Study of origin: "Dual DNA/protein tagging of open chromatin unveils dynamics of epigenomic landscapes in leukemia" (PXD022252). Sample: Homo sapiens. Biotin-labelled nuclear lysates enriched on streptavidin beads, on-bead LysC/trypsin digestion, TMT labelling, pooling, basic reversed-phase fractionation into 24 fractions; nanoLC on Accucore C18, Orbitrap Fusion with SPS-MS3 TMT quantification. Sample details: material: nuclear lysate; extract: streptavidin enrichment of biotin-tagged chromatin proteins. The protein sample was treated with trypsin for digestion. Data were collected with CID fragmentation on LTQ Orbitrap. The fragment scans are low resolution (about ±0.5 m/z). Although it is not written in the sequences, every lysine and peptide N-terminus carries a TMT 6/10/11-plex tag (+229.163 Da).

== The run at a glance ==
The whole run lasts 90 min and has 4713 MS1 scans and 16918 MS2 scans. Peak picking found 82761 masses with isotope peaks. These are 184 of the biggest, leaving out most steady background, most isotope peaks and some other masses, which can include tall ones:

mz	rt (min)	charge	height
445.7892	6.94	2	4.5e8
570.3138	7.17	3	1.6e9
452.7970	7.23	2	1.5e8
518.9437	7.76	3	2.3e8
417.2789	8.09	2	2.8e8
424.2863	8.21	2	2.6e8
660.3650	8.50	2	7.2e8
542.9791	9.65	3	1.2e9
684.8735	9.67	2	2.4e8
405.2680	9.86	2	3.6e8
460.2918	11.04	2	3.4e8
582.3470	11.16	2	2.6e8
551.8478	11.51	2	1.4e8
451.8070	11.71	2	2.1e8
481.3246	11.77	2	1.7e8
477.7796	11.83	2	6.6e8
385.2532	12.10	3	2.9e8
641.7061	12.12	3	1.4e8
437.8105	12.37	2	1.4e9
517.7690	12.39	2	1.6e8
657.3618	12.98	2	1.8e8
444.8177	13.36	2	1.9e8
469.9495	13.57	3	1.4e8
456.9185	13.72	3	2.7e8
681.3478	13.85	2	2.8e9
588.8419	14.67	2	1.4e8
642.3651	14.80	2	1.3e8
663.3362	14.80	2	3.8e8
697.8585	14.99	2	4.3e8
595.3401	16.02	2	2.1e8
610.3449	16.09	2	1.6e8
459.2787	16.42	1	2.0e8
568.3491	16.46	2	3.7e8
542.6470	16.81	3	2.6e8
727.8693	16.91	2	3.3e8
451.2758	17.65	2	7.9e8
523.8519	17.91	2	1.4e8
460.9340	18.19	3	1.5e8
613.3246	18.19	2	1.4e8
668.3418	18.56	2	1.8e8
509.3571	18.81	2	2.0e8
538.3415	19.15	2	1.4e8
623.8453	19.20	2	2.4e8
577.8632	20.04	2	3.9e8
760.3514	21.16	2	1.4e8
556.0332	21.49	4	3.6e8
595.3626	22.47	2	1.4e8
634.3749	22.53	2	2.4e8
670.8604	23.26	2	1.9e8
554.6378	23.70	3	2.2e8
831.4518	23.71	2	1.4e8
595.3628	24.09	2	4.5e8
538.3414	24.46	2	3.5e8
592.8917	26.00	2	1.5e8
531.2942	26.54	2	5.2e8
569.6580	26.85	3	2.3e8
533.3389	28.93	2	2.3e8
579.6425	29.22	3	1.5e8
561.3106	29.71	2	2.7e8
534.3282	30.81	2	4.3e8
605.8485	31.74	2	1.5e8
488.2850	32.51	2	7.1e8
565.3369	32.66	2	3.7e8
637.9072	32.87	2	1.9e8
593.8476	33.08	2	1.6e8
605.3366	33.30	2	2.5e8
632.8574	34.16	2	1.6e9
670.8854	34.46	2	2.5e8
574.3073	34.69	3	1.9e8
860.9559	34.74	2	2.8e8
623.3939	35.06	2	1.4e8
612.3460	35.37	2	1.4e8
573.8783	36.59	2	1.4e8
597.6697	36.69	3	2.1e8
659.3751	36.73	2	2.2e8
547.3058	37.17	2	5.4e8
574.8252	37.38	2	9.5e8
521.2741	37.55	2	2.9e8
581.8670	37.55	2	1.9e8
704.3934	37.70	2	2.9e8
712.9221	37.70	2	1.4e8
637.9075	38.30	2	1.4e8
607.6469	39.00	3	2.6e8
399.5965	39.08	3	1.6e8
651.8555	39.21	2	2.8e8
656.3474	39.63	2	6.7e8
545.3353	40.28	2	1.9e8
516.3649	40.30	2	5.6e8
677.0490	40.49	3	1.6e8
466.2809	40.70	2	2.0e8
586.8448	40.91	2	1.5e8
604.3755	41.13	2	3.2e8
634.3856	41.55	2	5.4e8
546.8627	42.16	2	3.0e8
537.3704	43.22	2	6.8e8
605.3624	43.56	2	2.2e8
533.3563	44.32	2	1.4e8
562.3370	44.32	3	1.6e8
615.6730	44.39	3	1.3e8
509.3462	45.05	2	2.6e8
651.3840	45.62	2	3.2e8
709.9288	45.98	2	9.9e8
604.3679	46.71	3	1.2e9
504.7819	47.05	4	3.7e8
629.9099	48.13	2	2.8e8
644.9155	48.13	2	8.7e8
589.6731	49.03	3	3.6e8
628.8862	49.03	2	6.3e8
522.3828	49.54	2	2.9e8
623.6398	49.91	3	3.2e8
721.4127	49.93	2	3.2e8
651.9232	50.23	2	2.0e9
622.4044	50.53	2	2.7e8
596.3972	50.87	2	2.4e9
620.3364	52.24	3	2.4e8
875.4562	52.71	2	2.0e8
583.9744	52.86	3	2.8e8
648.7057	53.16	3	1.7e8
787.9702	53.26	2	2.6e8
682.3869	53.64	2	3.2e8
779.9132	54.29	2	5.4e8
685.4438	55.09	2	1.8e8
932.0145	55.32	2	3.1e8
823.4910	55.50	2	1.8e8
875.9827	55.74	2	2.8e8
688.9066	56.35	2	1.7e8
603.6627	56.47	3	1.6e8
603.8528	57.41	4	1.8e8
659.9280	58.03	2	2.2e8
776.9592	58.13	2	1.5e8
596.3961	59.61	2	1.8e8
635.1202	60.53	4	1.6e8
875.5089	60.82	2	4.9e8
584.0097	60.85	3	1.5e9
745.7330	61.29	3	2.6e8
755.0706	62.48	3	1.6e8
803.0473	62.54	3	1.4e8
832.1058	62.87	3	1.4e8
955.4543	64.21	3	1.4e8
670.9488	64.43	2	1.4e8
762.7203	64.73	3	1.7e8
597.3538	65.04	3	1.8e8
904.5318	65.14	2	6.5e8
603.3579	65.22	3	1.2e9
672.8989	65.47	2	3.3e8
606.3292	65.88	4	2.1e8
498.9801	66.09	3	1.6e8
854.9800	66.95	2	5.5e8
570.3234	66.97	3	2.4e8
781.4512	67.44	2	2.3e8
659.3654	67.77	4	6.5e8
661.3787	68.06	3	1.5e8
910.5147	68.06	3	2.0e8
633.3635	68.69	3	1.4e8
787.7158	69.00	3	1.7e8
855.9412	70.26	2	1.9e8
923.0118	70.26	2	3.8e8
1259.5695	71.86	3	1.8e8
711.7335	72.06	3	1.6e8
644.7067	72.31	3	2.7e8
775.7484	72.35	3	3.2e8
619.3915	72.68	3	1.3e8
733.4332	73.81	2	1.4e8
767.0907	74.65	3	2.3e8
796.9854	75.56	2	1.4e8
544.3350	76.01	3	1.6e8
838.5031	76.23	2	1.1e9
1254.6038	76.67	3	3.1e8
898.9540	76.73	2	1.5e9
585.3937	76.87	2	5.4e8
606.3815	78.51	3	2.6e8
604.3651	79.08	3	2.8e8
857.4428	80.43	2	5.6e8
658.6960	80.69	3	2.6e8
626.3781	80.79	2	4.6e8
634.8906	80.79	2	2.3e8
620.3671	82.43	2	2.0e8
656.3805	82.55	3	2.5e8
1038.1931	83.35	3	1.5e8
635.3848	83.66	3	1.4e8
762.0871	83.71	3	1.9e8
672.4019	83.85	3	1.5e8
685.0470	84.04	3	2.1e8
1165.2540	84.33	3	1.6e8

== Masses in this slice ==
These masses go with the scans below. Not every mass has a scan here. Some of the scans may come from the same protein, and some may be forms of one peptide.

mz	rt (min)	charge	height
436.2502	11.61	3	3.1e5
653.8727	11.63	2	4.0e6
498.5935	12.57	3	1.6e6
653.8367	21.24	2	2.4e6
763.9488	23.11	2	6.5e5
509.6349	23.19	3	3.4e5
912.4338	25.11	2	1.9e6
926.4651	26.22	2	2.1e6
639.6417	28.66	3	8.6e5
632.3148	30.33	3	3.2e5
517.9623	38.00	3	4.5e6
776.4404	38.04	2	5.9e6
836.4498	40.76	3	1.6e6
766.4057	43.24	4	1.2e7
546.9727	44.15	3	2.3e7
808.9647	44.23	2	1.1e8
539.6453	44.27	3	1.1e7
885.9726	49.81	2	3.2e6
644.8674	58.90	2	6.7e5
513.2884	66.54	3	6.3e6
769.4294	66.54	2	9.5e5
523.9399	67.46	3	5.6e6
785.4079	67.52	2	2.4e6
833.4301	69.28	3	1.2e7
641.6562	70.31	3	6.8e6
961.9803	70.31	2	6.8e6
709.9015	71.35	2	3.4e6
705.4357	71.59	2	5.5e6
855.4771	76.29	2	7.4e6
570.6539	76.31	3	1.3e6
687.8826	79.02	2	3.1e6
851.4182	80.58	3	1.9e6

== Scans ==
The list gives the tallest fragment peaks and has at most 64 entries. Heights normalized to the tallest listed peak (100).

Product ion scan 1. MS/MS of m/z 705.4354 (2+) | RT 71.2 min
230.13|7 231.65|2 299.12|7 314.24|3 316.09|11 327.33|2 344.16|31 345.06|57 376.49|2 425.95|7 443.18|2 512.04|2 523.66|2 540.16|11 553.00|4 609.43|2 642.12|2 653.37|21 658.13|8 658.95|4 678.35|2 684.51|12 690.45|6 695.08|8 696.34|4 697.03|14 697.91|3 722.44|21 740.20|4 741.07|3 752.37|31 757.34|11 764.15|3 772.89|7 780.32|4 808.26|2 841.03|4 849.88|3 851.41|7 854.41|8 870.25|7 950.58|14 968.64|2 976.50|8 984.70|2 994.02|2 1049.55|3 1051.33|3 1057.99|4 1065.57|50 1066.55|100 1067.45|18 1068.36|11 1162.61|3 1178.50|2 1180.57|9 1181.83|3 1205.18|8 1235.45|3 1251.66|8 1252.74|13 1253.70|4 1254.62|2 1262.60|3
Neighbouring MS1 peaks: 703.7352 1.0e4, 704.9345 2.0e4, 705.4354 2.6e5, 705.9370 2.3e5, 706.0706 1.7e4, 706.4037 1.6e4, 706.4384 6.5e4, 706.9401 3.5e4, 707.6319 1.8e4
Peak identities:
a1 316.09
b1 344.16
y3 345.06
y4-NH3 443.18
b3 540.16
b4 653.37
prec-H2O^2 696.34
b5 752.37
y7 757.34
b6 851.41
b7 950.58
y10-NH3 1049.55
b8 1065.57
y10 1066.55
y10+i 1067.45
b9 1178.50
b10 1235.45
Peptide candidates: {"NPVLVVVDLGR": "very strong, 99%"}
From: Intermembrane lipid transfer protein VPS13D (VPS13D, Q5THJ4)

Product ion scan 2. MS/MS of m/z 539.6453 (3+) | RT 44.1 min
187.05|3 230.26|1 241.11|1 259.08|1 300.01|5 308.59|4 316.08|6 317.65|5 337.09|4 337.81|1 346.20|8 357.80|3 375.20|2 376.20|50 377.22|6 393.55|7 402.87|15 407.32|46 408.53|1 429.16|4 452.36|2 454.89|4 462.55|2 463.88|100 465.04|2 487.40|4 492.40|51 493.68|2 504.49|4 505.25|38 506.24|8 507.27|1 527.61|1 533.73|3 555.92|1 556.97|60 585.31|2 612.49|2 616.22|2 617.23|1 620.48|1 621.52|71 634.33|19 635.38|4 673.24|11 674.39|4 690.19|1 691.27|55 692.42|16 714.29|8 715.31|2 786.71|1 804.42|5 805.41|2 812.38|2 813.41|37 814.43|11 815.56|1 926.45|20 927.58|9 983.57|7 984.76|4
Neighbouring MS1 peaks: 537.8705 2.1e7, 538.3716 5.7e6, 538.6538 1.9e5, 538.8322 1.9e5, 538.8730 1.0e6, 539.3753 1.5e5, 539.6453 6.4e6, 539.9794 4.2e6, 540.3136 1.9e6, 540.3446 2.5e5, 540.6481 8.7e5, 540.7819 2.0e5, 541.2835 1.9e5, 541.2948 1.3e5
Peak identities:
a1 316.08
y3^2 317.65
y4^2 346.20
y1 376.20
y1+i 377.22
y5^2 402.87
b5^2 407.32
a2 429.16
b6-H2O^2 454.89
b6^2 463.88
b7^2 492.40
y2 505.25
y2+i 506.24
b8^2 556.97
b3 585.31
y3-H2O 616.22
y3-H2O+i 617.23
b9^2 621.52
y3 634.33
y3+i 635.38
y4-H2O 673.24
y4-H2O+i 674.39
y4 691.27
y4+i 692.42
b4 714.29
b4+i 715.31
y5 804.42
y5+i 805.41
b5 813.41
b5+i 814.43
b6 926.45
b6+i 927.58
b7 983.57
b7+i 984.76
Peptide candidates: {"NLQEVLGEEK": "very strong, 99%"}
From: Tyrosine--tRNA ligase, cytoplasmic (YARS1, P54577)

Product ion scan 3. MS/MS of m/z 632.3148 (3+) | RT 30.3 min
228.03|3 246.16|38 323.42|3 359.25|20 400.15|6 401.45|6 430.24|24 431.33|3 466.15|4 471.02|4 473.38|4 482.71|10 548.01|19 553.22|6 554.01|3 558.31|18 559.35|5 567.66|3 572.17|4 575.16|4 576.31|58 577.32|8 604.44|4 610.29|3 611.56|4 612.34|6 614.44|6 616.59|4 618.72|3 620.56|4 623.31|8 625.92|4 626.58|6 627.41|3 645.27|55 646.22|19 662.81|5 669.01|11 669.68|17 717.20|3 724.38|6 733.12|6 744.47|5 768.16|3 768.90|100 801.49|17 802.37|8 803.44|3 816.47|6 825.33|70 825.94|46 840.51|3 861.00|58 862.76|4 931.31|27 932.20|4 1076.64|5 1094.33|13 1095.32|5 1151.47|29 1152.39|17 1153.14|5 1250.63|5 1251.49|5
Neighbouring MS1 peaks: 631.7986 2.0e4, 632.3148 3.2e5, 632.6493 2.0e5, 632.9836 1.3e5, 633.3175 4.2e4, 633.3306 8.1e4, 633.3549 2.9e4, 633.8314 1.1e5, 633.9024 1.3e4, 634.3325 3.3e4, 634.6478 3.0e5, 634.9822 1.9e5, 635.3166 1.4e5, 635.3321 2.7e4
Peak identities:
y2 246.16
y3 359.25
y8^2 401.45
y4 430.24
y4+i 431.33
y9^2 482.71
b7^2 548.01
y5 558.31
y5+i 559.35
b3 572.17
b8^2 576.31
y6 645.27
y6+i 646.22
b10^2 669.68
b11-H2O^2 724.38
y7 744.47
b12^2 768.90
y8 801.49
b13-H2O^2 816.47
b13^2 825.33
b14^2 861.00
b6 931.31
b6+i 932.20
b7 1094.33
b7+i 1095.32
b8 1151.47
b8+i 1152.39
b9 1250.63
Peptide candidates: {"QDVDDEYGVSQALAR": "very strong, 99%"}
From: SWI/SNF-related matrix-associated actin-dependent regulator of chromatin subfamily A member 4 (SMARCA4, P51532)

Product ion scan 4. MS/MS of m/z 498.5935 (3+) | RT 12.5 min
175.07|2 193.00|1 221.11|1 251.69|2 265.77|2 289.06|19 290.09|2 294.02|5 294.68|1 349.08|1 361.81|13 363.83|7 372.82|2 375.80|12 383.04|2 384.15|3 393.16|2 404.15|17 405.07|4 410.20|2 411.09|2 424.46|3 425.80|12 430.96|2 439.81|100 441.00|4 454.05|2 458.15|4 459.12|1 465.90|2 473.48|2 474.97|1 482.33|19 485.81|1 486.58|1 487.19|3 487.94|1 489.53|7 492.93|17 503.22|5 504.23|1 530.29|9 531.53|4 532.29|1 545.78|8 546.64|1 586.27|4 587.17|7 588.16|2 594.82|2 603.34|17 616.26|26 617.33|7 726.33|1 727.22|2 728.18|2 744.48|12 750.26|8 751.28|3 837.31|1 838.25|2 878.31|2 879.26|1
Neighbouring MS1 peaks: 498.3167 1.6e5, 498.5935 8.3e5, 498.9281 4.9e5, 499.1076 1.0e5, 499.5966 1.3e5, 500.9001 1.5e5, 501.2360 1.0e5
Peak identities:
b2^2 265.77
y3 289.06
y7^2 372.82
b4^2 375.80
y4 404.15
y4+i 405.07
b5^2 439.81
prec-H2O^3 492.93
y5 503.22
y5+i 504.23
b2 530.29
b7^2 545.78
b3 587.17
b3+i 588.16
b8^2 603.34
y6 616.26
y6+i 617.33
y7 744.48
b4 750.26
b4+i 751.28
Peptide candidates: {"YHGYQLVDGGR": "very strong, 99%"}
From: Transcriptional adapter 2-beta (TADA2B, Q86TJ2)

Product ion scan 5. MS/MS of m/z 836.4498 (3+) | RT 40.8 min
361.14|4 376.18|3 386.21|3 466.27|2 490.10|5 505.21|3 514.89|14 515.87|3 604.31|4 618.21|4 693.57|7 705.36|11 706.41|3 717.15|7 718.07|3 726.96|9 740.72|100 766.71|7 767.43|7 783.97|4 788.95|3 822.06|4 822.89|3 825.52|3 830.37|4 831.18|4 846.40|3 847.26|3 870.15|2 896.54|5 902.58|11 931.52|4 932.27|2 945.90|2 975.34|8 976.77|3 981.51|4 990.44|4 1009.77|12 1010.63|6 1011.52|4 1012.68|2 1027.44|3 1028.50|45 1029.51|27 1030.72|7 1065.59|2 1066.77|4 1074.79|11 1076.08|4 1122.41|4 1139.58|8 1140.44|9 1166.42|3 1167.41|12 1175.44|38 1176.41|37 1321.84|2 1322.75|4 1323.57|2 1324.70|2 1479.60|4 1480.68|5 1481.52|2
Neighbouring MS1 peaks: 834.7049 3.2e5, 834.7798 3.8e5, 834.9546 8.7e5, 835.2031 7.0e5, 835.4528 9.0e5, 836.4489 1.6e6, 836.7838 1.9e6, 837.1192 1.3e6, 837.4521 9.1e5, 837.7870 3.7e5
Peak identities:
b1 361.14
y1 376.18
b2 490.10
y7^2 514.89
b4 604.31
y3 618.21
y8^2 693.57
y4 705.36
y4+i 706.41
b5 717.15
b5+i 718.07
b9^2 740.72
b10^2 788.95
b6 846.40
y6 931.52
b7 975.34
y14^2 1009.77
y7 1028.50
y7+i 1029.51
b8 1122.41
b9 1479.60
Peptide candidates: {"MEGGIEEFKPPESNQK": "very strong, 99%"}
From: REST corepressor 3 (RCOR3, Q9P2K3)

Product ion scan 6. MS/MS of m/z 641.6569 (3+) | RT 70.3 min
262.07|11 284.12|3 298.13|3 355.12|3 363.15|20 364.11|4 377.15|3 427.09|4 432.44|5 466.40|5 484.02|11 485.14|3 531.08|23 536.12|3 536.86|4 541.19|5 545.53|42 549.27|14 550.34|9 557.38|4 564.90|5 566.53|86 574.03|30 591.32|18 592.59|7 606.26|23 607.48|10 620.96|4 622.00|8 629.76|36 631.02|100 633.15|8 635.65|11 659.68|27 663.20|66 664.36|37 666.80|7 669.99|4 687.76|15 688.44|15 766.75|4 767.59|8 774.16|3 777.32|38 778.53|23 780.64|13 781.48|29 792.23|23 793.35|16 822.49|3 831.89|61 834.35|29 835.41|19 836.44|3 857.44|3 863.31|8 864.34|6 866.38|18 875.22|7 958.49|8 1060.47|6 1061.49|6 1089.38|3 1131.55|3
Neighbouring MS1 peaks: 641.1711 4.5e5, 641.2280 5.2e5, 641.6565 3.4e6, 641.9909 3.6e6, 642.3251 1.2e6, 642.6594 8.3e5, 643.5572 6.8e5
Peak identities:
y2 262.07
y3 363.15
y3+i 364.11
b1 377.15
b7^2 or y4-H2O 531.08
y10^2 545.53
y4 549.27
b8-H2O^2 557.38
b8^2 566.53
y11^2 574.03
b3 591.32
y5 606.26
b9^2 631.02
prec-H2O^3 635.65
b10^2 659.68
y6 663.20
y6+i 664.36
y12^2 666.80
b11^2 687.76
b4 777.32
b12^2 780.64
y7 792.23
b13-H2O^2 822.49
b13^2 831.89
b5 834.35
b5+i 835.41
y8 863.31
b14-H2O^2 or b14-NH3^2 866.38
b7 1060.47
y10 1089.38
b8 1131.55
Peptide candidates: {"FTLWGPEAEGGWTSR": "very strong, 99%"}
From: Transcriptional adapter 2-beta (TADA2B, Q86TJ2)

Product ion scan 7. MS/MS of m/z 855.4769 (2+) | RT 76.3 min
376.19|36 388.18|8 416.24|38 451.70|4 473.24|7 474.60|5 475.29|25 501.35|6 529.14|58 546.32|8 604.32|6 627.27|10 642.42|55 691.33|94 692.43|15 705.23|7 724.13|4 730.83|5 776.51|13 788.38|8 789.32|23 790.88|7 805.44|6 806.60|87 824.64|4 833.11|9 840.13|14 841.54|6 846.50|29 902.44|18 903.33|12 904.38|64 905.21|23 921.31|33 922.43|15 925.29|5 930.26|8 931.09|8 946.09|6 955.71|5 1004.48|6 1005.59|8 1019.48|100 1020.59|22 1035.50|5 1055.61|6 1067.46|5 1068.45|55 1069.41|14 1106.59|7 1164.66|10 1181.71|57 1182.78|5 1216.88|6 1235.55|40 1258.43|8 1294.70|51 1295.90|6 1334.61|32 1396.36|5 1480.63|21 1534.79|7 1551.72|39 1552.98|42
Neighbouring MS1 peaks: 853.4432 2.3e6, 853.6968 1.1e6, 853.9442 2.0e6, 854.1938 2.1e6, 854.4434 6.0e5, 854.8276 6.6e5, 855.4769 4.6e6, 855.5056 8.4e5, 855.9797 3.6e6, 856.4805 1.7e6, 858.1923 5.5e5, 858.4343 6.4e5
Peak identities:
y1 376.19
a1 388.18
b1 416.24
y2 475.29
a2 501.35
b2 529.14
y3 604.32
b3 642.42
y4 691.33
y4+i 692.43
y5-H2O 788.38
b4 or y5-NH3 789.32
y5 806.60
prec-H2O^2 846.50
b5 904.38
b5+i 905.21
y6 921.31
y6+i 922.43
b6 1019.48
b6+i 1020.59
y7 1068.45
y7+i 1069.41
b7 1106.59
y8-NH3 1164.66
y8 1181.71
y8+i 1182.78
b8 1235.55
y9 1294.70
b9 1334.61
Peptide candidates: {"WLLFDDSEVK": "very strong, 99%"}
From: Ubiquitin carboxyl-terminal hydrolase 1 (USP1, O94782)

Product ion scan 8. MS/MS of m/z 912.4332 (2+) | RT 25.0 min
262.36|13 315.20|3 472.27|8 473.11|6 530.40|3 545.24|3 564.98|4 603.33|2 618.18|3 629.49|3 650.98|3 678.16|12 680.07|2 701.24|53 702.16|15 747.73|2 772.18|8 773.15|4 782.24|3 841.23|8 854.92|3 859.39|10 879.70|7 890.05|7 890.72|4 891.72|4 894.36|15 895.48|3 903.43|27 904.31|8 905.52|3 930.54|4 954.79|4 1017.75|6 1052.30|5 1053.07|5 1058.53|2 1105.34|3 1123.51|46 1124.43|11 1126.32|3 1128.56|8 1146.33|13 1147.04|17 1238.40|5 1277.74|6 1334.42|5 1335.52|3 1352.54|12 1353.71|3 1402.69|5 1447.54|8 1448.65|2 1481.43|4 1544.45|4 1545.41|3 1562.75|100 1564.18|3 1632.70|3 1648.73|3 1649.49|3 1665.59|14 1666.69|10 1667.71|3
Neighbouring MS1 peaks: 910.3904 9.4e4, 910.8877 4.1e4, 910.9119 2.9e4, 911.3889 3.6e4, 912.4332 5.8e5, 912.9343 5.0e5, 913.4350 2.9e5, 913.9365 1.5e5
Peak identities:
y2 262.36
a1 315.20
b2 472.27
y6 678.16
b4 701.24
b4+i 702.16
b5 772.18
b5+i 773.15
b6 859.39
y8 894.36
y8+i 895.48
prec-H2O^2 903.43
b7 930.54
y10 1052.30
y11-H2O 1105.34
y11 1123.51
y11+i 1124.43
b9-H2O 1128.56
b9 1146.33
y12 1238.40
b10 1277.74
y13 1352.54
y13+i 1353.71
b12 1447.54
b12+i 1448.65
b13 1562.75
b14-NH3 1632.70
Peptide candidates: {"LENDASASEMGLDSR": "very strong, 99%"}
From: Zinc finger and BTB domain-containing protein 34 (ZBTB34, Q8NCN2)

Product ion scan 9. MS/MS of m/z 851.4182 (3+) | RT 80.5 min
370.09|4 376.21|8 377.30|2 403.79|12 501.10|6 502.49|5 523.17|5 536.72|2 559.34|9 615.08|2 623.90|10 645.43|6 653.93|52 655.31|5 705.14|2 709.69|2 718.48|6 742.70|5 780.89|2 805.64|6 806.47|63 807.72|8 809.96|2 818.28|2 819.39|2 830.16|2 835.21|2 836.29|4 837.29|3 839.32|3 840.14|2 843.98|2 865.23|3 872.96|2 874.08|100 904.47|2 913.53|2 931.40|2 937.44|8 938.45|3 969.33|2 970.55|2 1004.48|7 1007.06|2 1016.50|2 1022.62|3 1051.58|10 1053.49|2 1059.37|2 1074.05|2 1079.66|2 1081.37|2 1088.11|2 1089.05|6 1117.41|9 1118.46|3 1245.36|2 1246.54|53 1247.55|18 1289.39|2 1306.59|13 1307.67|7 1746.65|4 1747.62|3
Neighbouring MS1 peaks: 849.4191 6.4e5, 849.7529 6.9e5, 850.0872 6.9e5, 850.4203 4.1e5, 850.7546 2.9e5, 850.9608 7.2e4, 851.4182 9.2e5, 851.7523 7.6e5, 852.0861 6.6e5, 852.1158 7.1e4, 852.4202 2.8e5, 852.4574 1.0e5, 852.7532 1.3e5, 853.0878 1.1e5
Peak identities:
y1 376.21
y1+i 377.30
y4^2 403.79
y2 523.17
a3 or b8^2 559.34
b9^2 623.90
y9^2 653.93
y10^2 718.48
y4 806.47
b14^2 874.08
y5 937.44
y5+i 938.45
b7 1004.48
y6 1051.58
b17^2 1089.05
b8 1117.41
b8+i 1118.46
b9 1246.54
b9+i 1247.55
y9 1306.59
y9+i 1307.67
b14 1746.65
b14+i 1747.62
Peptide candidates: {"GWNGDNMLEPSANMPWFK": "very strong, 99%"}
From: Elongation factor 1-alpha 1 (EEF1A1, P68104) (or a close relative)

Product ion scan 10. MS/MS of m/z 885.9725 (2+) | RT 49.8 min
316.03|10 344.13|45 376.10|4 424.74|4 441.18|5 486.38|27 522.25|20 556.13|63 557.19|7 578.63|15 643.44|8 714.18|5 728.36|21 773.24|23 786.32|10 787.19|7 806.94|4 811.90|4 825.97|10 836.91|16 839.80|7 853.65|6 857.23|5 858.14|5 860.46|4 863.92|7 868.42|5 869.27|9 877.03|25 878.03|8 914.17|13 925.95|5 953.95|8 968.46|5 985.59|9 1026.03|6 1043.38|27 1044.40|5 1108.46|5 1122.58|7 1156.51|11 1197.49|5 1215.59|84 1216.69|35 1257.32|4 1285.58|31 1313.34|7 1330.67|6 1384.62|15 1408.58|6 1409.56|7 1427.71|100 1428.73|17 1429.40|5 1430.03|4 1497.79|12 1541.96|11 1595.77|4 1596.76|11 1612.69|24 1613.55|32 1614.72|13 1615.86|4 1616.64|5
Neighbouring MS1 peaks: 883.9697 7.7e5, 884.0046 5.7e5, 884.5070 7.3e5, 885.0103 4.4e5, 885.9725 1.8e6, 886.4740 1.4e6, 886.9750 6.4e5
Peak identities:
a1 316.03
b1 344.13
b2 441.18
y4 486.38
b3 556.13
b3+i 557.19
y6 728.36
b5 786.32
b5+i 787.19
prec-H2O^2 877.03
y8-NH3 968.46
y8 985.59
b7 1043.38
b7+i 1044.40
b8 1156.51
y10-H2O 1197.49
y10 1215.59
y10+i 1216.69
b9 1285.58
y11 1330.67
b10 1384.62
y12 1427.71
y12+i 1428.73
b11 1497.79
b12 1596.76
Peptide candidates: {"NPDTEQELEVLVR": "very strong, 99%"}
From: Intermembrane lipid transfer protein VPS13D (VPS13D, Q5THJ4)

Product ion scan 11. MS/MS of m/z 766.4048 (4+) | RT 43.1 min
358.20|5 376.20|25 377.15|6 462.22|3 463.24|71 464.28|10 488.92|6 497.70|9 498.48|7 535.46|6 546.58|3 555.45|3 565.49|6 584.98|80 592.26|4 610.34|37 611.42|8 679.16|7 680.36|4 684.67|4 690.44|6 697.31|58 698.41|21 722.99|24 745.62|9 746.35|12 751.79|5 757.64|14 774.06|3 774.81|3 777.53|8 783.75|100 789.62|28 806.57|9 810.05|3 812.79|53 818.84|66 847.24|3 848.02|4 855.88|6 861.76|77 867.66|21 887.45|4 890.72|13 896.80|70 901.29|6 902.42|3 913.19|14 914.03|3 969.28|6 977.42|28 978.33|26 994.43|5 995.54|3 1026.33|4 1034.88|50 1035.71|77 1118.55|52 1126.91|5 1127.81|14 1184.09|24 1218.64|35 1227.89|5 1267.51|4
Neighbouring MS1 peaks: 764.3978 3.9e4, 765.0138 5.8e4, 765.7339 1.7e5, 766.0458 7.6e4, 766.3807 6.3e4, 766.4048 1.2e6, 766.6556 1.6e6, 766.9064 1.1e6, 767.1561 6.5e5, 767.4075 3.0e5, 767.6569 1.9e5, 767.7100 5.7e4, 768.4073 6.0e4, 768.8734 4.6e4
Peak identities:
y1 376.20
y1+i 377.15
y2 463.24
y2+i 464.28
y7^2 497.70
b5^2 535.46
b6^2 584.98
y3-H2O 592.26
y3 610.34
y3+i 611.42
y4 697.31
b10^2 818.84
b12^2 913.19
b13^2 977.42
y7 994.43
y7+i 995.54
b14^2 1034.88
b16^2 1126.91
b17^2 1184.09
Peptide candidates: {"QKPQEVPQENGMEDPSISFSK": "very strong, 99%"}
From: Nucleolar protein 56 (NOP56, O00567)

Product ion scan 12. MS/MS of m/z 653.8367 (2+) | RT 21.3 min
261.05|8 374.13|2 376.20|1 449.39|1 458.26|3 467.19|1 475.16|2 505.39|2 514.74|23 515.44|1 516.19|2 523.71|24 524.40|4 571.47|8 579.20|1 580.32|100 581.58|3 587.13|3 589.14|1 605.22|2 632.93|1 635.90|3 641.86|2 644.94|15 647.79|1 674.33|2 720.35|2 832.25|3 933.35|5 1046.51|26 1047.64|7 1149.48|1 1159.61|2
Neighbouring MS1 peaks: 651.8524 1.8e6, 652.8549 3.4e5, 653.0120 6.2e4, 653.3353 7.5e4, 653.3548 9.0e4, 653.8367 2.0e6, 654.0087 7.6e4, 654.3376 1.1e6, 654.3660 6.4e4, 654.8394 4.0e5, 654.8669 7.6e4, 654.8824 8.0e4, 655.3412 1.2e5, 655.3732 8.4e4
Peak identities:
y2 261.05
y4 475.16
b4 587.13
prec-H2O^2 644.94
b5 674.33
y7 720.35
b7 832.25
b8 933.35
b9 1046.51
b9+i 1047.64
b10 1159.61
Peptide candidates: {"DGNASGTTLLE": "very strong, 99%"}
From: Elongation factor 1-alpha 1 (EEF1A1, P68104) (or a close relative)

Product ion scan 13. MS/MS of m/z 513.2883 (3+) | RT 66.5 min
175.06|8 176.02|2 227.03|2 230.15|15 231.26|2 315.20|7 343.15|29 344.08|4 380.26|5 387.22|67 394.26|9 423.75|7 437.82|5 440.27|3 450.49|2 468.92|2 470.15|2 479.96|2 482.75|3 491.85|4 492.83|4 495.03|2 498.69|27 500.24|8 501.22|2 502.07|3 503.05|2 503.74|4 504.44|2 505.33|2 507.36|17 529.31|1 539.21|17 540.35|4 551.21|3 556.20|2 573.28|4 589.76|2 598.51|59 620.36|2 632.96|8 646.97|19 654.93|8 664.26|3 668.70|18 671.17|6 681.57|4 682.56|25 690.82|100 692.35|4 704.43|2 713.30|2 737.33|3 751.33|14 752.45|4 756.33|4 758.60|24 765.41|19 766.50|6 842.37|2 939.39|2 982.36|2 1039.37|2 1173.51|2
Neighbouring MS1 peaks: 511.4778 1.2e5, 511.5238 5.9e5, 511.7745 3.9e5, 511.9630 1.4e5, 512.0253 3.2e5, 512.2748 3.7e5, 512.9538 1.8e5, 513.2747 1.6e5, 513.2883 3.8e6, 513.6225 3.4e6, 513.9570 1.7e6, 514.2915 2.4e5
Peak identities:
y1 175.06
a1 315.20
b1 343.15
b5^2 394.26
b6^2 437.82
b2 440.27
y9^2 500.24
prec-H2O^3 507.36
b3 539.21
b3+i 540.35
y5 551.21
b9^2 573.28
y11^2 598.51
b10^2 646.97
y6 664.26
b11^2 682.56
y7 751.33
y7+i 752.45
y9-NH3 982.36
Peptide candidates: {"LPVPESITGFAR with a sodium ion in place of a proton (+21.982 Da) (unlocalised)": "strong, 90%"}
From: CDGSH iron-sulfur domain-containing protein 2 (CISD2, Q8N5K1)

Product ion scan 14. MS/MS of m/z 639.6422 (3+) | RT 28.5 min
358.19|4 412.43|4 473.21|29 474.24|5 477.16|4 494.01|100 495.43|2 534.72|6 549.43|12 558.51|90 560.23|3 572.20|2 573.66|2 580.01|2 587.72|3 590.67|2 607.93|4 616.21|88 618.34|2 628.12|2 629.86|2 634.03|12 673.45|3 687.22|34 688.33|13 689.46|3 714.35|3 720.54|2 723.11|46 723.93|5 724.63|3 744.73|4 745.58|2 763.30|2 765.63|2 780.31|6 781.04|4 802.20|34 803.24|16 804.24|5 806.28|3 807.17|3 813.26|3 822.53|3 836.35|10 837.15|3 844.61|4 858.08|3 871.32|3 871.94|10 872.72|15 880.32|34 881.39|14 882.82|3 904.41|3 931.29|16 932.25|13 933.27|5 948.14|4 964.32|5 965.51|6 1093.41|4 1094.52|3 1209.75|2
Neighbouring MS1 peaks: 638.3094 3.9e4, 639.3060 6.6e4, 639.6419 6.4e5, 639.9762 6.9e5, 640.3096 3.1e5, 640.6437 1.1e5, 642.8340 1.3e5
Peak identities: none made
Peptide candidates: no reliable match

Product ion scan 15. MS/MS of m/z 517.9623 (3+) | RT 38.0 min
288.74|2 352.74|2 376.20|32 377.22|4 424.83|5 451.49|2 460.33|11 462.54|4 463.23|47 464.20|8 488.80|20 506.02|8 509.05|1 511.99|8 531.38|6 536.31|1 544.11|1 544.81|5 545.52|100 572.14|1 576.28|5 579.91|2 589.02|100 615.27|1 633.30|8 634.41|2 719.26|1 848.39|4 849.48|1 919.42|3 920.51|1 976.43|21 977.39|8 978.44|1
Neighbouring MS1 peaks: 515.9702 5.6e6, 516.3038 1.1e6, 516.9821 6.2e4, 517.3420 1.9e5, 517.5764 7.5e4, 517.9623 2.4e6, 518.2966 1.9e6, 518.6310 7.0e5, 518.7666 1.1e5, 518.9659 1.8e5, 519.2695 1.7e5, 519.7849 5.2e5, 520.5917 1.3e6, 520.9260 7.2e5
Peak identities:
y1 376.20
y1+i 377.22
b6^2 424.83
b7^2 460.33
y2 463.23
y2+i 464.20
b8^2 488.80
prec-H2O^3 511.99
b9^2 545.52
y3 576.28
b10-H2O^2 579.91
b10^2 589.02
y4 633.30
y4+i 634.41
b6 848.39
b6+i 849.48
b7 919.42
b7+i 920.51
b8 976.43
b8+i 977.39
Peptide candidates: {"GVGEFEAGISK": "very strong, 99%"}
From: Elongation factor 1-alpha 1 (EEF1A1, P68104) (or a close relative)

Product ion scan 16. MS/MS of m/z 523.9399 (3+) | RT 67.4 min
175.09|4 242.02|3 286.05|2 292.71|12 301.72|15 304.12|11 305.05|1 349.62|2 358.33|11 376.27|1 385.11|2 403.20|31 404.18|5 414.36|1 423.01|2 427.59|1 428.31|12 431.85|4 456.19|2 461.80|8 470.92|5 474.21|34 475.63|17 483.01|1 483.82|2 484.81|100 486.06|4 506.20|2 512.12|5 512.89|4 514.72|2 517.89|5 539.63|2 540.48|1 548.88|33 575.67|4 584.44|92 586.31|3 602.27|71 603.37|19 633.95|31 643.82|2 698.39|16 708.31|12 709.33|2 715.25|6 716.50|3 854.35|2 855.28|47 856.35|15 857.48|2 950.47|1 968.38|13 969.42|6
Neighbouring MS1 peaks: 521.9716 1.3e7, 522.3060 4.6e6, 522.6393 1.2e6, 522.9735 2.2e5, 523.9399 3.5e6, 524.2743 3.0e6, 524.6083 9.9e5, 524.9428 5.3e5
Peak identities:
y1 175.09
y5-H2O^2 292.71
y5^2 301.72
y2 304.12
y6^2 358.33
y3-H2O 385.11
y3 403.20
y3+i 404.18
b5^2 428.31
y7^2 431.85
y4-H2O 456.19
y4 474.21
b6-H2O^2 475.63
b6^2 484.81
b2 506.20
prec-H2O^3 517.89
b7-H2O^2 539.63
b7^2 548.88
b8^2 584.44
y5 602.27
y5+i 603.37
b9^2 633.95
b10^2 698.39
b4 708.31
b4+i 709.33
y6 715.25
b5 855.28
b5+i 856.35
b6 968.38
b6+i 969.42
Peptide candidates: {"EFSDFIQAVER": "very strong, 99%"}
From: Protein strawberry notch homolog 1 (SBNO1, A3KN83)

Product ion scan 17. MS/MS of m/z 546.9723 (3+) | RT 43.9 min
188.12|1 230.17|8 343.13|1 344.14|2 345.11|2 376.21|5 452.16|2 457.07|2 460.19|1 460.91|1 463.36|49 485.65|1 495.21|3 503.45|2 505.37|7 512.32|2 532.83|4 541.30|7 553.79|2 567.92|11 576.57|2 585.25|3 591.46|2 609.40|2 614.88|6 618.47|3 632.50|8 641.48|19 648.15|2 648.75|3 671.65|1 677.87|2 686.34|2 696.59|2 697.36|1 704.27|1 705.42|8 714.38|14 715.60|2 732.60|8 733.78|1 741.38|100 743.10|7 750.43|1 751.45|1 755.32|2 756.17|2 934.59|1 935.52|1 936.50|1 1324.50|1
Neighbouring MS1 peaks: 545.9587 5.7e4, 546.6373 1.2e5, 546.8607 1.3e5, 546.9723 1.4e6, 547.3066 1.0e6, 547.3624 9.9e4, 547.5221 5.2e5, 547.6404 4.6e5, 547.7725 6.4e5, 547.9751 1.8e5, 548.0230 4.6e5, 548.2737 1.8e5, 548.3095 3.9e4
Against scan 2, the neutral mass is about 21.98 Da heavier. Recurring here: scan 2's b3, b4, y1 and y2. Shifted by that mass, divided by the ion's charge: that scan's b8^2 to 567.92, b9^2 to 632.50.
Peak identities:
y1 376.21
y6^2 463.36
y2 505.37
b8^2 567.92
b3 585.25
b9^2 632.50
y9^2 648.75
a4 686.34
b4 714.38
Peptide candidates: {"NLQEVLGEEK and a sodium ion in place of a proton (+21.982 Da), position not fixed by the fragments": "strong, 90%"}
From: Tyrosine--tRNA ligase, cytoplasmic (YARS1, P54577)

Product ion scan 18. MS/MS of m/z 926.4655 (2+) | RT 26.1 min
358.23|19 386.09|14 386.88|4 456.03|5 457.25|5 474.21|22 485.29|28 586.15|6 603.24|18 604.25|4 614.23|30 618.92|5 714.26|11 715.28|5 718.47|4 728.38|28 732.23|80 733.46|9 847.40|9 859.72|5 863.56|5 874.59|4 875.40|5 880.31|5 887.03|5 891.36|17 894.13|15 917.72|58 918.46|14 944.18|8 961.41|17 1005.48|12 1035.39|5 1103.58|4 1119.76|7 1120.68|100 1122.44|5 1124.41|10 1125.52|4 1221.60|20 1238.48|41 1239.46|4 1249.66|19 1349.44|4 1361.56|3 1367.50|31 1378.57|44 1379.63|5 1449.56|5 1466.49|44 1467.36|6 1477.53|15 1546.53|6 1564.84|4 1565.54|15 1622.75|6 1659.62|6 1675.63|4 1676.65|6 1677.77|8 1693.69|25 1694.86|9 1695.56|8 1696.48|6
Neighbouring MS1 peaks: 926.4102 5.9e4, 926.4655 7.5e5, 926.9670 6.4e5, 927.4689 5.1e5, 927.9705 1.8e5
Peak identities:
a2 358.23
b2 386.09
y4 474.21
b3 485.29
y5 603.24
y5+i 604.25
b4 614.23
y6-H2O 714.26
b5 728.38
y6 732.23
y7 847.40
a6 863.56
b6 891.36
prec-H2O^2 917.72
y8 961.41
b7 1005.48
b8-NH3 1103.58
b8 1120.68
y9 1124.41
y9+i 1125.52
a9 or y10-NH3 1221.60
y10 1238.48
y10+i 1239.46
b9 1249.66
y11-H2O 1349.44
b10-NH3 1361.56
y11 1367.50
b10 1378.57
b10+i 1379.63
y12 1466.49
y12+i 1467.36
b11 1477.53
b12-H2O 1546.53
b12 1564.84
y13 1565.54
b13-H2O 1659.62
b13 1677.77
Peptide candidates: {"GVVENYNDEEVSIR": "very strong, 99%"}
From: Ubiquitin carboxyl-terminal hydrolase 1 (USP1, O94782)

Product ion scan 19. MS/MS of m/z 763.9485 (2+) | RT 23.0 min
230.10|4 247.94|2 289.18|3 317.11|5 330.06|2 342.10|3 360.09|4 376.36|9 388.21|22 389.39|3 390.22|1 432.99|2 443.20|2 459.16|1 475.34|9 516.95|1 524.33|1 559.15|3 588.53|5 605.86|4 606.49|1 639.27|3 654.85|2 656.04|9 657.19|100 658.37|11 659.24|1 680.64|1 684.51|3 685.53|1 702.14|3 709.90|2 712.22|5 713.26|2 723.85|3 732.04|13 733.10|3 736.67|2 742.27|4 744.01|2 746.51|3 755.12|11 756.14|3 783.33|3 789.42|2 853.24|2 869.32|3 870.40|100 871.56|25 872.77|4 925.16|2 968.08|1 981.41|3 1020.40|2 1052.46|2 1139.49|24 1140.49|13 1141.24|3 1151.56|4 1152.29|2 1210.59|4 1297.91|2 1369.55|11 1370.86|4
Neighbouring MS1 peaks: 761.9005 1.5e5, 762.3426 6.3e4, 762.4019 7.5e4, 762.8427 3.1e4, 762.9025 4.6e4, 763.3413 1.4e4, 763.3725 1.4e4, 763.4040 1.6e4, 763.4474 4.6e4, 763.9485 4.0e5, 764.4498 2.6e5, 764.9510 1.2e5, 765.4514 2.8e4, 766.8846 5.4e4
Peak identities:
a1 289.18
b1 317.11
a2 360.09
y1 376.36
b2 388.21
b2+i 389.39
y2 475.34
y3 588.53
y10^2 605.86
b5-H2O 639.27
b5 657.19
b5+i 658.37
prec-H2O^2 755.12
y6 870.40
y6+i 871.56
b9 1052.46
y9 1139.49
y9+i 1140.49
b10 1151.56
y10 1210.59
Peptide candidates: {"SAPGDPNALVK": "very strong, 99%"}
From: Fanconi anemia core complex-associated protein 100 (FAAP100, Q0VG06)

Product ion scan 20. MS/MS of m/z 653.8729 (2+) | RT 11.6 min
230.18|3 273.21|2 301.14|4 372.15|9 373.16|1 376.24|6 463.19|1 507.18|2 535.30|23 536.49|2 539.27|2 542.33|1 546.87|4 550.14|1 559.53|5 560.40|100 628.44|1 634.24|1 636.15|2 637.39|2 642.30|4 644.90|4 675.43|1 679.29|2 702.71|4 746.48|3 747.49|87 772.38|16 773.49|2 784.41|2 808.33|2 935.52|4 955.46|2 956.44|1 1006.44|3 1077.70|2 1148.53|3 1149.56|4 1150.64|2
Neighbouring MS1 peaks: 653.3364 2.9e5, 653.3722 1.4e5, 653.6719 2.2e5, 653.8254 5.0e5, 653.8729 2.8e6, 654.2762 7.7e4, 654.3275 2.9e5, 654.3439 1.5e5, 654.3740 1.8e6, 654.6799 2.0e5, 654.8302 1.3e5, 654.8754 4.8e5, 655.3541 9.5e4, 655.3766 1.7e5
Peak identities:
a1 273.21
b1 301.14
b2 372.15
b2+i 373.16
y1 376.24
a3 507.18
b3 535.30
b3+i 536.49
y3 560.40
prec-H2O^2 644.90
b5 747.49
y5 772.38
y5+i 773.49
y6 935.52
y7 1006.44
Peptide candidates: {"AAYPDPSK": "very strong, 99%"}
From: Tyrosine--tRNA ligase, cytoplasmic (YARS1, P54577)

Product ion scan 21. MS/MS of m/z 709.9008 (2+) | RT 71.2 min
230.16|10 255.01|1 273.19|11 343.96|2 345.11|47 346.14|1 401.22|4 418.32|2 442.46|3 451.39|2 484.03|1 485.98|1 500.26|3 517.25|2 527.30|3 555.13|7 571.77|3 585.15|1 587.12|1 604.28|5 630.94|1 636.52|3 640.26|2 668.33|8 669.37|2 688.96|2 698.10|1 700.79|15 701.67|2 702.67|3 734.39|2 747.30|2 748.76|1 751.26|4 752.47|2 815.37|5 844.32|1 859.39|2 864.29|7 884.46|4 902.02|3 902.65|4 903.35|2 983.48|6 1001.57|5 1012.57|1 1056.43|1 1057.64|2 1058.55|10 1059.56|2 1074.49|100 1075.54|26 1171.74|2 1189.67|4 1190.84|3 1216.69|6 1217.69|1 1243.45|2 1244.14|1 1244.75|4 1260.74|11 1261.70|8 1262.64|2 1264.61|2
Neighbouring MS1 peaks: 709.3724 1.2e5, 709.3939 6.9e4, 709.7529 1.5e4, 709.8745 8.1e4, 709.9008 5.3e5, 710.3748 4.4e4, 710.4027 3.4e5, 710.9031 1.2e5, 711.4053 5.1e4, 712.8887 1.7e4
Peak identities:
b1 345.11
y4-NH3 500.26
y4 517.25
a3 527.30
b3 555.13
y5 604.28
a4 640.26
b4 668.33
b4+i 669.37
prec-H2O^2 700.79
y6 751.26
b5 815.37
y7 864.29
b6-H2O 884.46
b7-H2O 983.48
b7 1001.57
b8 1058.55
b8+i 1059.56
y9 1074.49
y9+i 1075.54
a9 1216.69
b9 1244.75
Peptide candidates: {"DPIIFSVGWR": "very strong, 99%"}
From: Ribosome biogenesis protein BMS1 homolog (BMS1, Q14692)

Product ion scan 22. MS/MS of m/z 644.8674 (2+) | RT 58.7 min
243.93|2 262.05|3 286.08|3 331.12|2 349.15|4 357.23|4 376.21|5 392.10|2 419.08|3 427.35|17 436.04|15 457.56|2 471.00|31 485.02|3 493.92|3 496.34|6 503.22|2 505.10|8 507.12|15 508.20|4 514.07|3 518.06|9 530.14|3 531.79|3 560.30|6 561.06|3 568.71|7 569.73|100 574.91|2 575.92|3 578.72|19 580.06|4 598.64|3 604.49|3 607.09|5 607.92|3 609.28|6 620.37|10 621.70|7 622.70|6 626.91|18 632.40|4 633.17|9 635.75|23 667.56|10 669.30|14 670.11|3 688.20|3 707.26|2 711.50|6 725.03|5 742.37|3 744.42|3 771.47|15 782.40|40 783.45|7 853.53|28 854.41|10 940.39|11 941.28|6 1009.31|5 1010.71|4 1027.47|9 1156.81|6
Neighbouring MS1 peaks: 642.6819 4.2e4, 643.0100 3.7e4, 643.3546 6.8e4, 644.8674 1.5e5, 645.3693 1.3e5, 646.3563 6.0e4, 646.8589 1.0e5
Peak identities:
y2-H2O 243.93
y2 262.05
y3 349.15
y4-NH3 419.08
y4 436.04
y5 507.12
y5+i 508.20
y6 620.37
prec-H2O^2 635.75
b5 669.30
b5+i 670.11
b6 782.40
b6+i 783.45
b7 853.53
b7+i 854.41
b8 940.39
b8+i 941.28
b9 1027.47
Peptide candidates: {"LAALALASSEN": "very strong, 99%"}
From: Nucleolar protein 56 (NOP56, O00567)

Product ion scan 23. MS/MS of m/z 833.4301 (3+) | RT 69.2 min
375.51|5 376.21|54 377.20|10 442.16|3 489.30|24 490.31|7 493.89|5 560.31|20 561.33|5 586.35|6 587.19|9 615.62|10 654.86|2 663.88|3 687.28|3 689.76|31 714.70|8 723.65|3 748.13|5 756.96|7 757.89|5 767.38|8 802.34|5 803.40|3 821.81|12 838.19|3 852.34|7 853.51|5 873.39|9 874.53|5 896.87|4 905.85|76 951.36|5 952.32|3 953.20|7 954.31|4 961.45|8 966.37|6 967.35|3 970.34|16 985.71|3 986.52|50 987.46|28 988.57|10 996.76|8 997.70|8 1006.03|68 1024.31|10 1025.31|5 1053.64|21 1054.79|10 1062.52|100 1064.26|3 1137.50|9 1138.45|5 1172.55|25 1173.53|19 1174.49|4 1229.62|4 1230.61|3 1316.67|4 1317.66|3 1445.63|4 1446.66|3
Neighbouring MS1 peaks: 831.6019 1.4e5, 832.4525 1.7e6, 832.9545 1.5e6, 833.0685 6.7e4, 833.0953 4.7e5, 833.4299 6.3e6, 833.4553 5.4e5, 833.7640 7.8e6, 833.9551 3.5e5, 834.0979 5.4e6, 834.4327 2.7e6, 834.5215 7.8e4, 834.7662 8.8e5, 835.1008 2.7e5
Peak identities:
y1 376.21
y1+i 377.20
y2 489.30
y2+i 490.31
y3 560.31
y3+i 561.33
b3 586.35
b9^2 615.62
y10^2 663.88
b4 687.28
y11^2 756.96
b5 802.34
b5+i 803.40
y5 852.34
y5+i 853.51
b6 873.39
b6+i 874.53
b14^2 905.85
y6 966.37
y6+i 967.35
b15^2 970.34
b7 986.52
b7+i 987.46
b8 1172.55
b8+i 1173.53
b9 1229.62
b9+i 1230.61
b10 1316.67
b10+i 1317.66
b11 1445.63
b11+i 1446.66
Peptide candidates: {"ENITDAIWGSESNYEAIK": "very strong, 99%"}
From: Nuclear pore complex protein Nup133 (NUP133, Q8WUM0)

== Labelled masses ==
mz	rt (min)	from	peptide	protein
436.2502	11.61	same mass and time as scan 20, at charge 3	AAYPDPSK	YARS1
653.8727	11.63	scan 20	AAYPDPSK	YARS1
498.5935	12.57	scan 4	YHGYQLVDGGR	TADA2B
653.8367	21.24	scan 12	DGNASGTTLLE	EEF1A1 (or a close relative)
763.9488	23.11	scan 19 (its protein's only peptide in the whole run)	SAPGDPNALVK	FAAP100 (rests on one peptide)
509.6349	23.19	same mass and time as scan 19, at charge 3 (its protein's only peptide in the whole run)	SAPGDPNALVK	FAAP100 (rests on one peptide)
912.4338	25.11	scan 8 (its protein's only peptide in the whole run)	LENDASASEMGLDSR	ZBTB34 (rests on one peptide)
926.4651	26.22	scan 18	GVVENYNDEEVSIR	USP1
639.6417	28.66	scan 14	unknown	-
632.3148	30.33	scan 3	QDVDDEYGVSQALAR	SMARCA4
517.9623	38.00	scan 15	GVGEFEAGISK	EEF1A1 (or a close relative)
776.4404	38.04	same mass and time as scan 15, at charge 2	GVGEFEAGISK	EEF1A1 (or a close relative)
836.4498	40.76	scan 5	MEGGIEEFKPPESNQK	RCOR3
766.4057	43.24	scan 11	QKPQEVPQENGMEDPSISFSK	NOP56
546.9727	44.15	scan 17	NLQEVLGEEK with a sodium ion in place of a proton (+21.982 Da); the site is not settled	YARS1
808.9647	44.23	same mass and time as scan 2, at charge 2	NLQEVLGEEK	YARS1
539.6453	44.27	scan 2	NLQEVLGEEK	YARS1
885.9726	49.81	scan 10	NPDTEQELEVLVR	VPS13D
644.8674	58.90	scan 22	LAALALASSEN	NOP56
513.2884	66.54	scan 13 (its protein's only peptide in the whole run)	LPVPESITGFAR and a sodium ion in place of a proton (+21.982 Da), position not fixed by the fragments	CISD2 (rests on one peptide)
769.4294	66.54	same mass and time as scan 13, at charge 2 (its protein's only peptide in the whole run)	LPVPESITGFAR with a sodium ion in place of a proton (+21.982 Da) (unlocalised)	CISD2 (rests on one peptide)
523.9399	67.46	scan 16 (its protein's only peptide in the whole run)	EFSDFIQAVER	SBNO1 (rests on one peptide)
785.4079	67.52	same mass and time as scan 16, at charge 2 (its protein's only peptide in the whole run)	EFSDFIQAVER	SBNO1 (rests on one peptide)
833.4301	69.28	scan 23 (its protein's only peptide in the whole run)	ENITDAIWGSESNYEAIK	NUP133 (rests on one peptide)
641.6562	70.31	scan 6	FTLWGPEAEGGWTSR	TADA2B
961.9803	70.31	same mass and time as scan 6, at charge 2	FTLWGPEAEGGWTSR	TADA2B
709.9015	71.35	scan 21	DPIIFSVGWR	BMS1
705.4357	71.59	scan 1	NPVLVVVDLGR	VPS13D
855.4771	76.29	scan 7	WLLFDDSEVK	USP1
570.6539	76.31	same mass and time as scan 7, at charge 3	WLLFDDSEVK	USP1
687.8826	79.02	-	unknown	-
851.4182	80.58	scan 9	GWNGDNMLEPSANMPWFK	EEF1A1 (or a close relative)

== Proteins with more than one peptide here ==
- Scans 1 and 10: 2 peptides of Intermembrane lipid transfer protein VPS13D (VPS13D, Q5THJ4). These scans cover residues 728-738 and 3820-3832 of its 4388 residues.
- Scans 2, 17 and 20: 2 peptides of Tyrosine--tRNA ligase, cytoplasmic (YARS1, P54577). These scans cover residues 17-26 and 339-346 of its 528 residues.
- Scans 4 and 6: 2 peptides of Transcriptional adapter 2-beta (TADA2B, Q86TJ2). These scans cover residues 48-73 of its 420 residues.
- Scans 7 and 18: 2 peptides of Ubiquitin carboxyl-terminal hydrolase 1 (USP1, O94782). These scans cover residues 634-647 and 747-756 of its 785 residues.
- Scans 9, 12 and 15: 3 peptides of Elongation factor 1-alpha 1 (EEF1A1, P68104). These scans cover residues 119-129, 195-212 and 220-230 of its 462 residues. Each could also come from a close relative.
- Scans 11 and 22: 2 peptides of Nucleolar protein 56 (NOP56, O00567). These scans cover residues 454-464 and 485-505 of its 594 residues.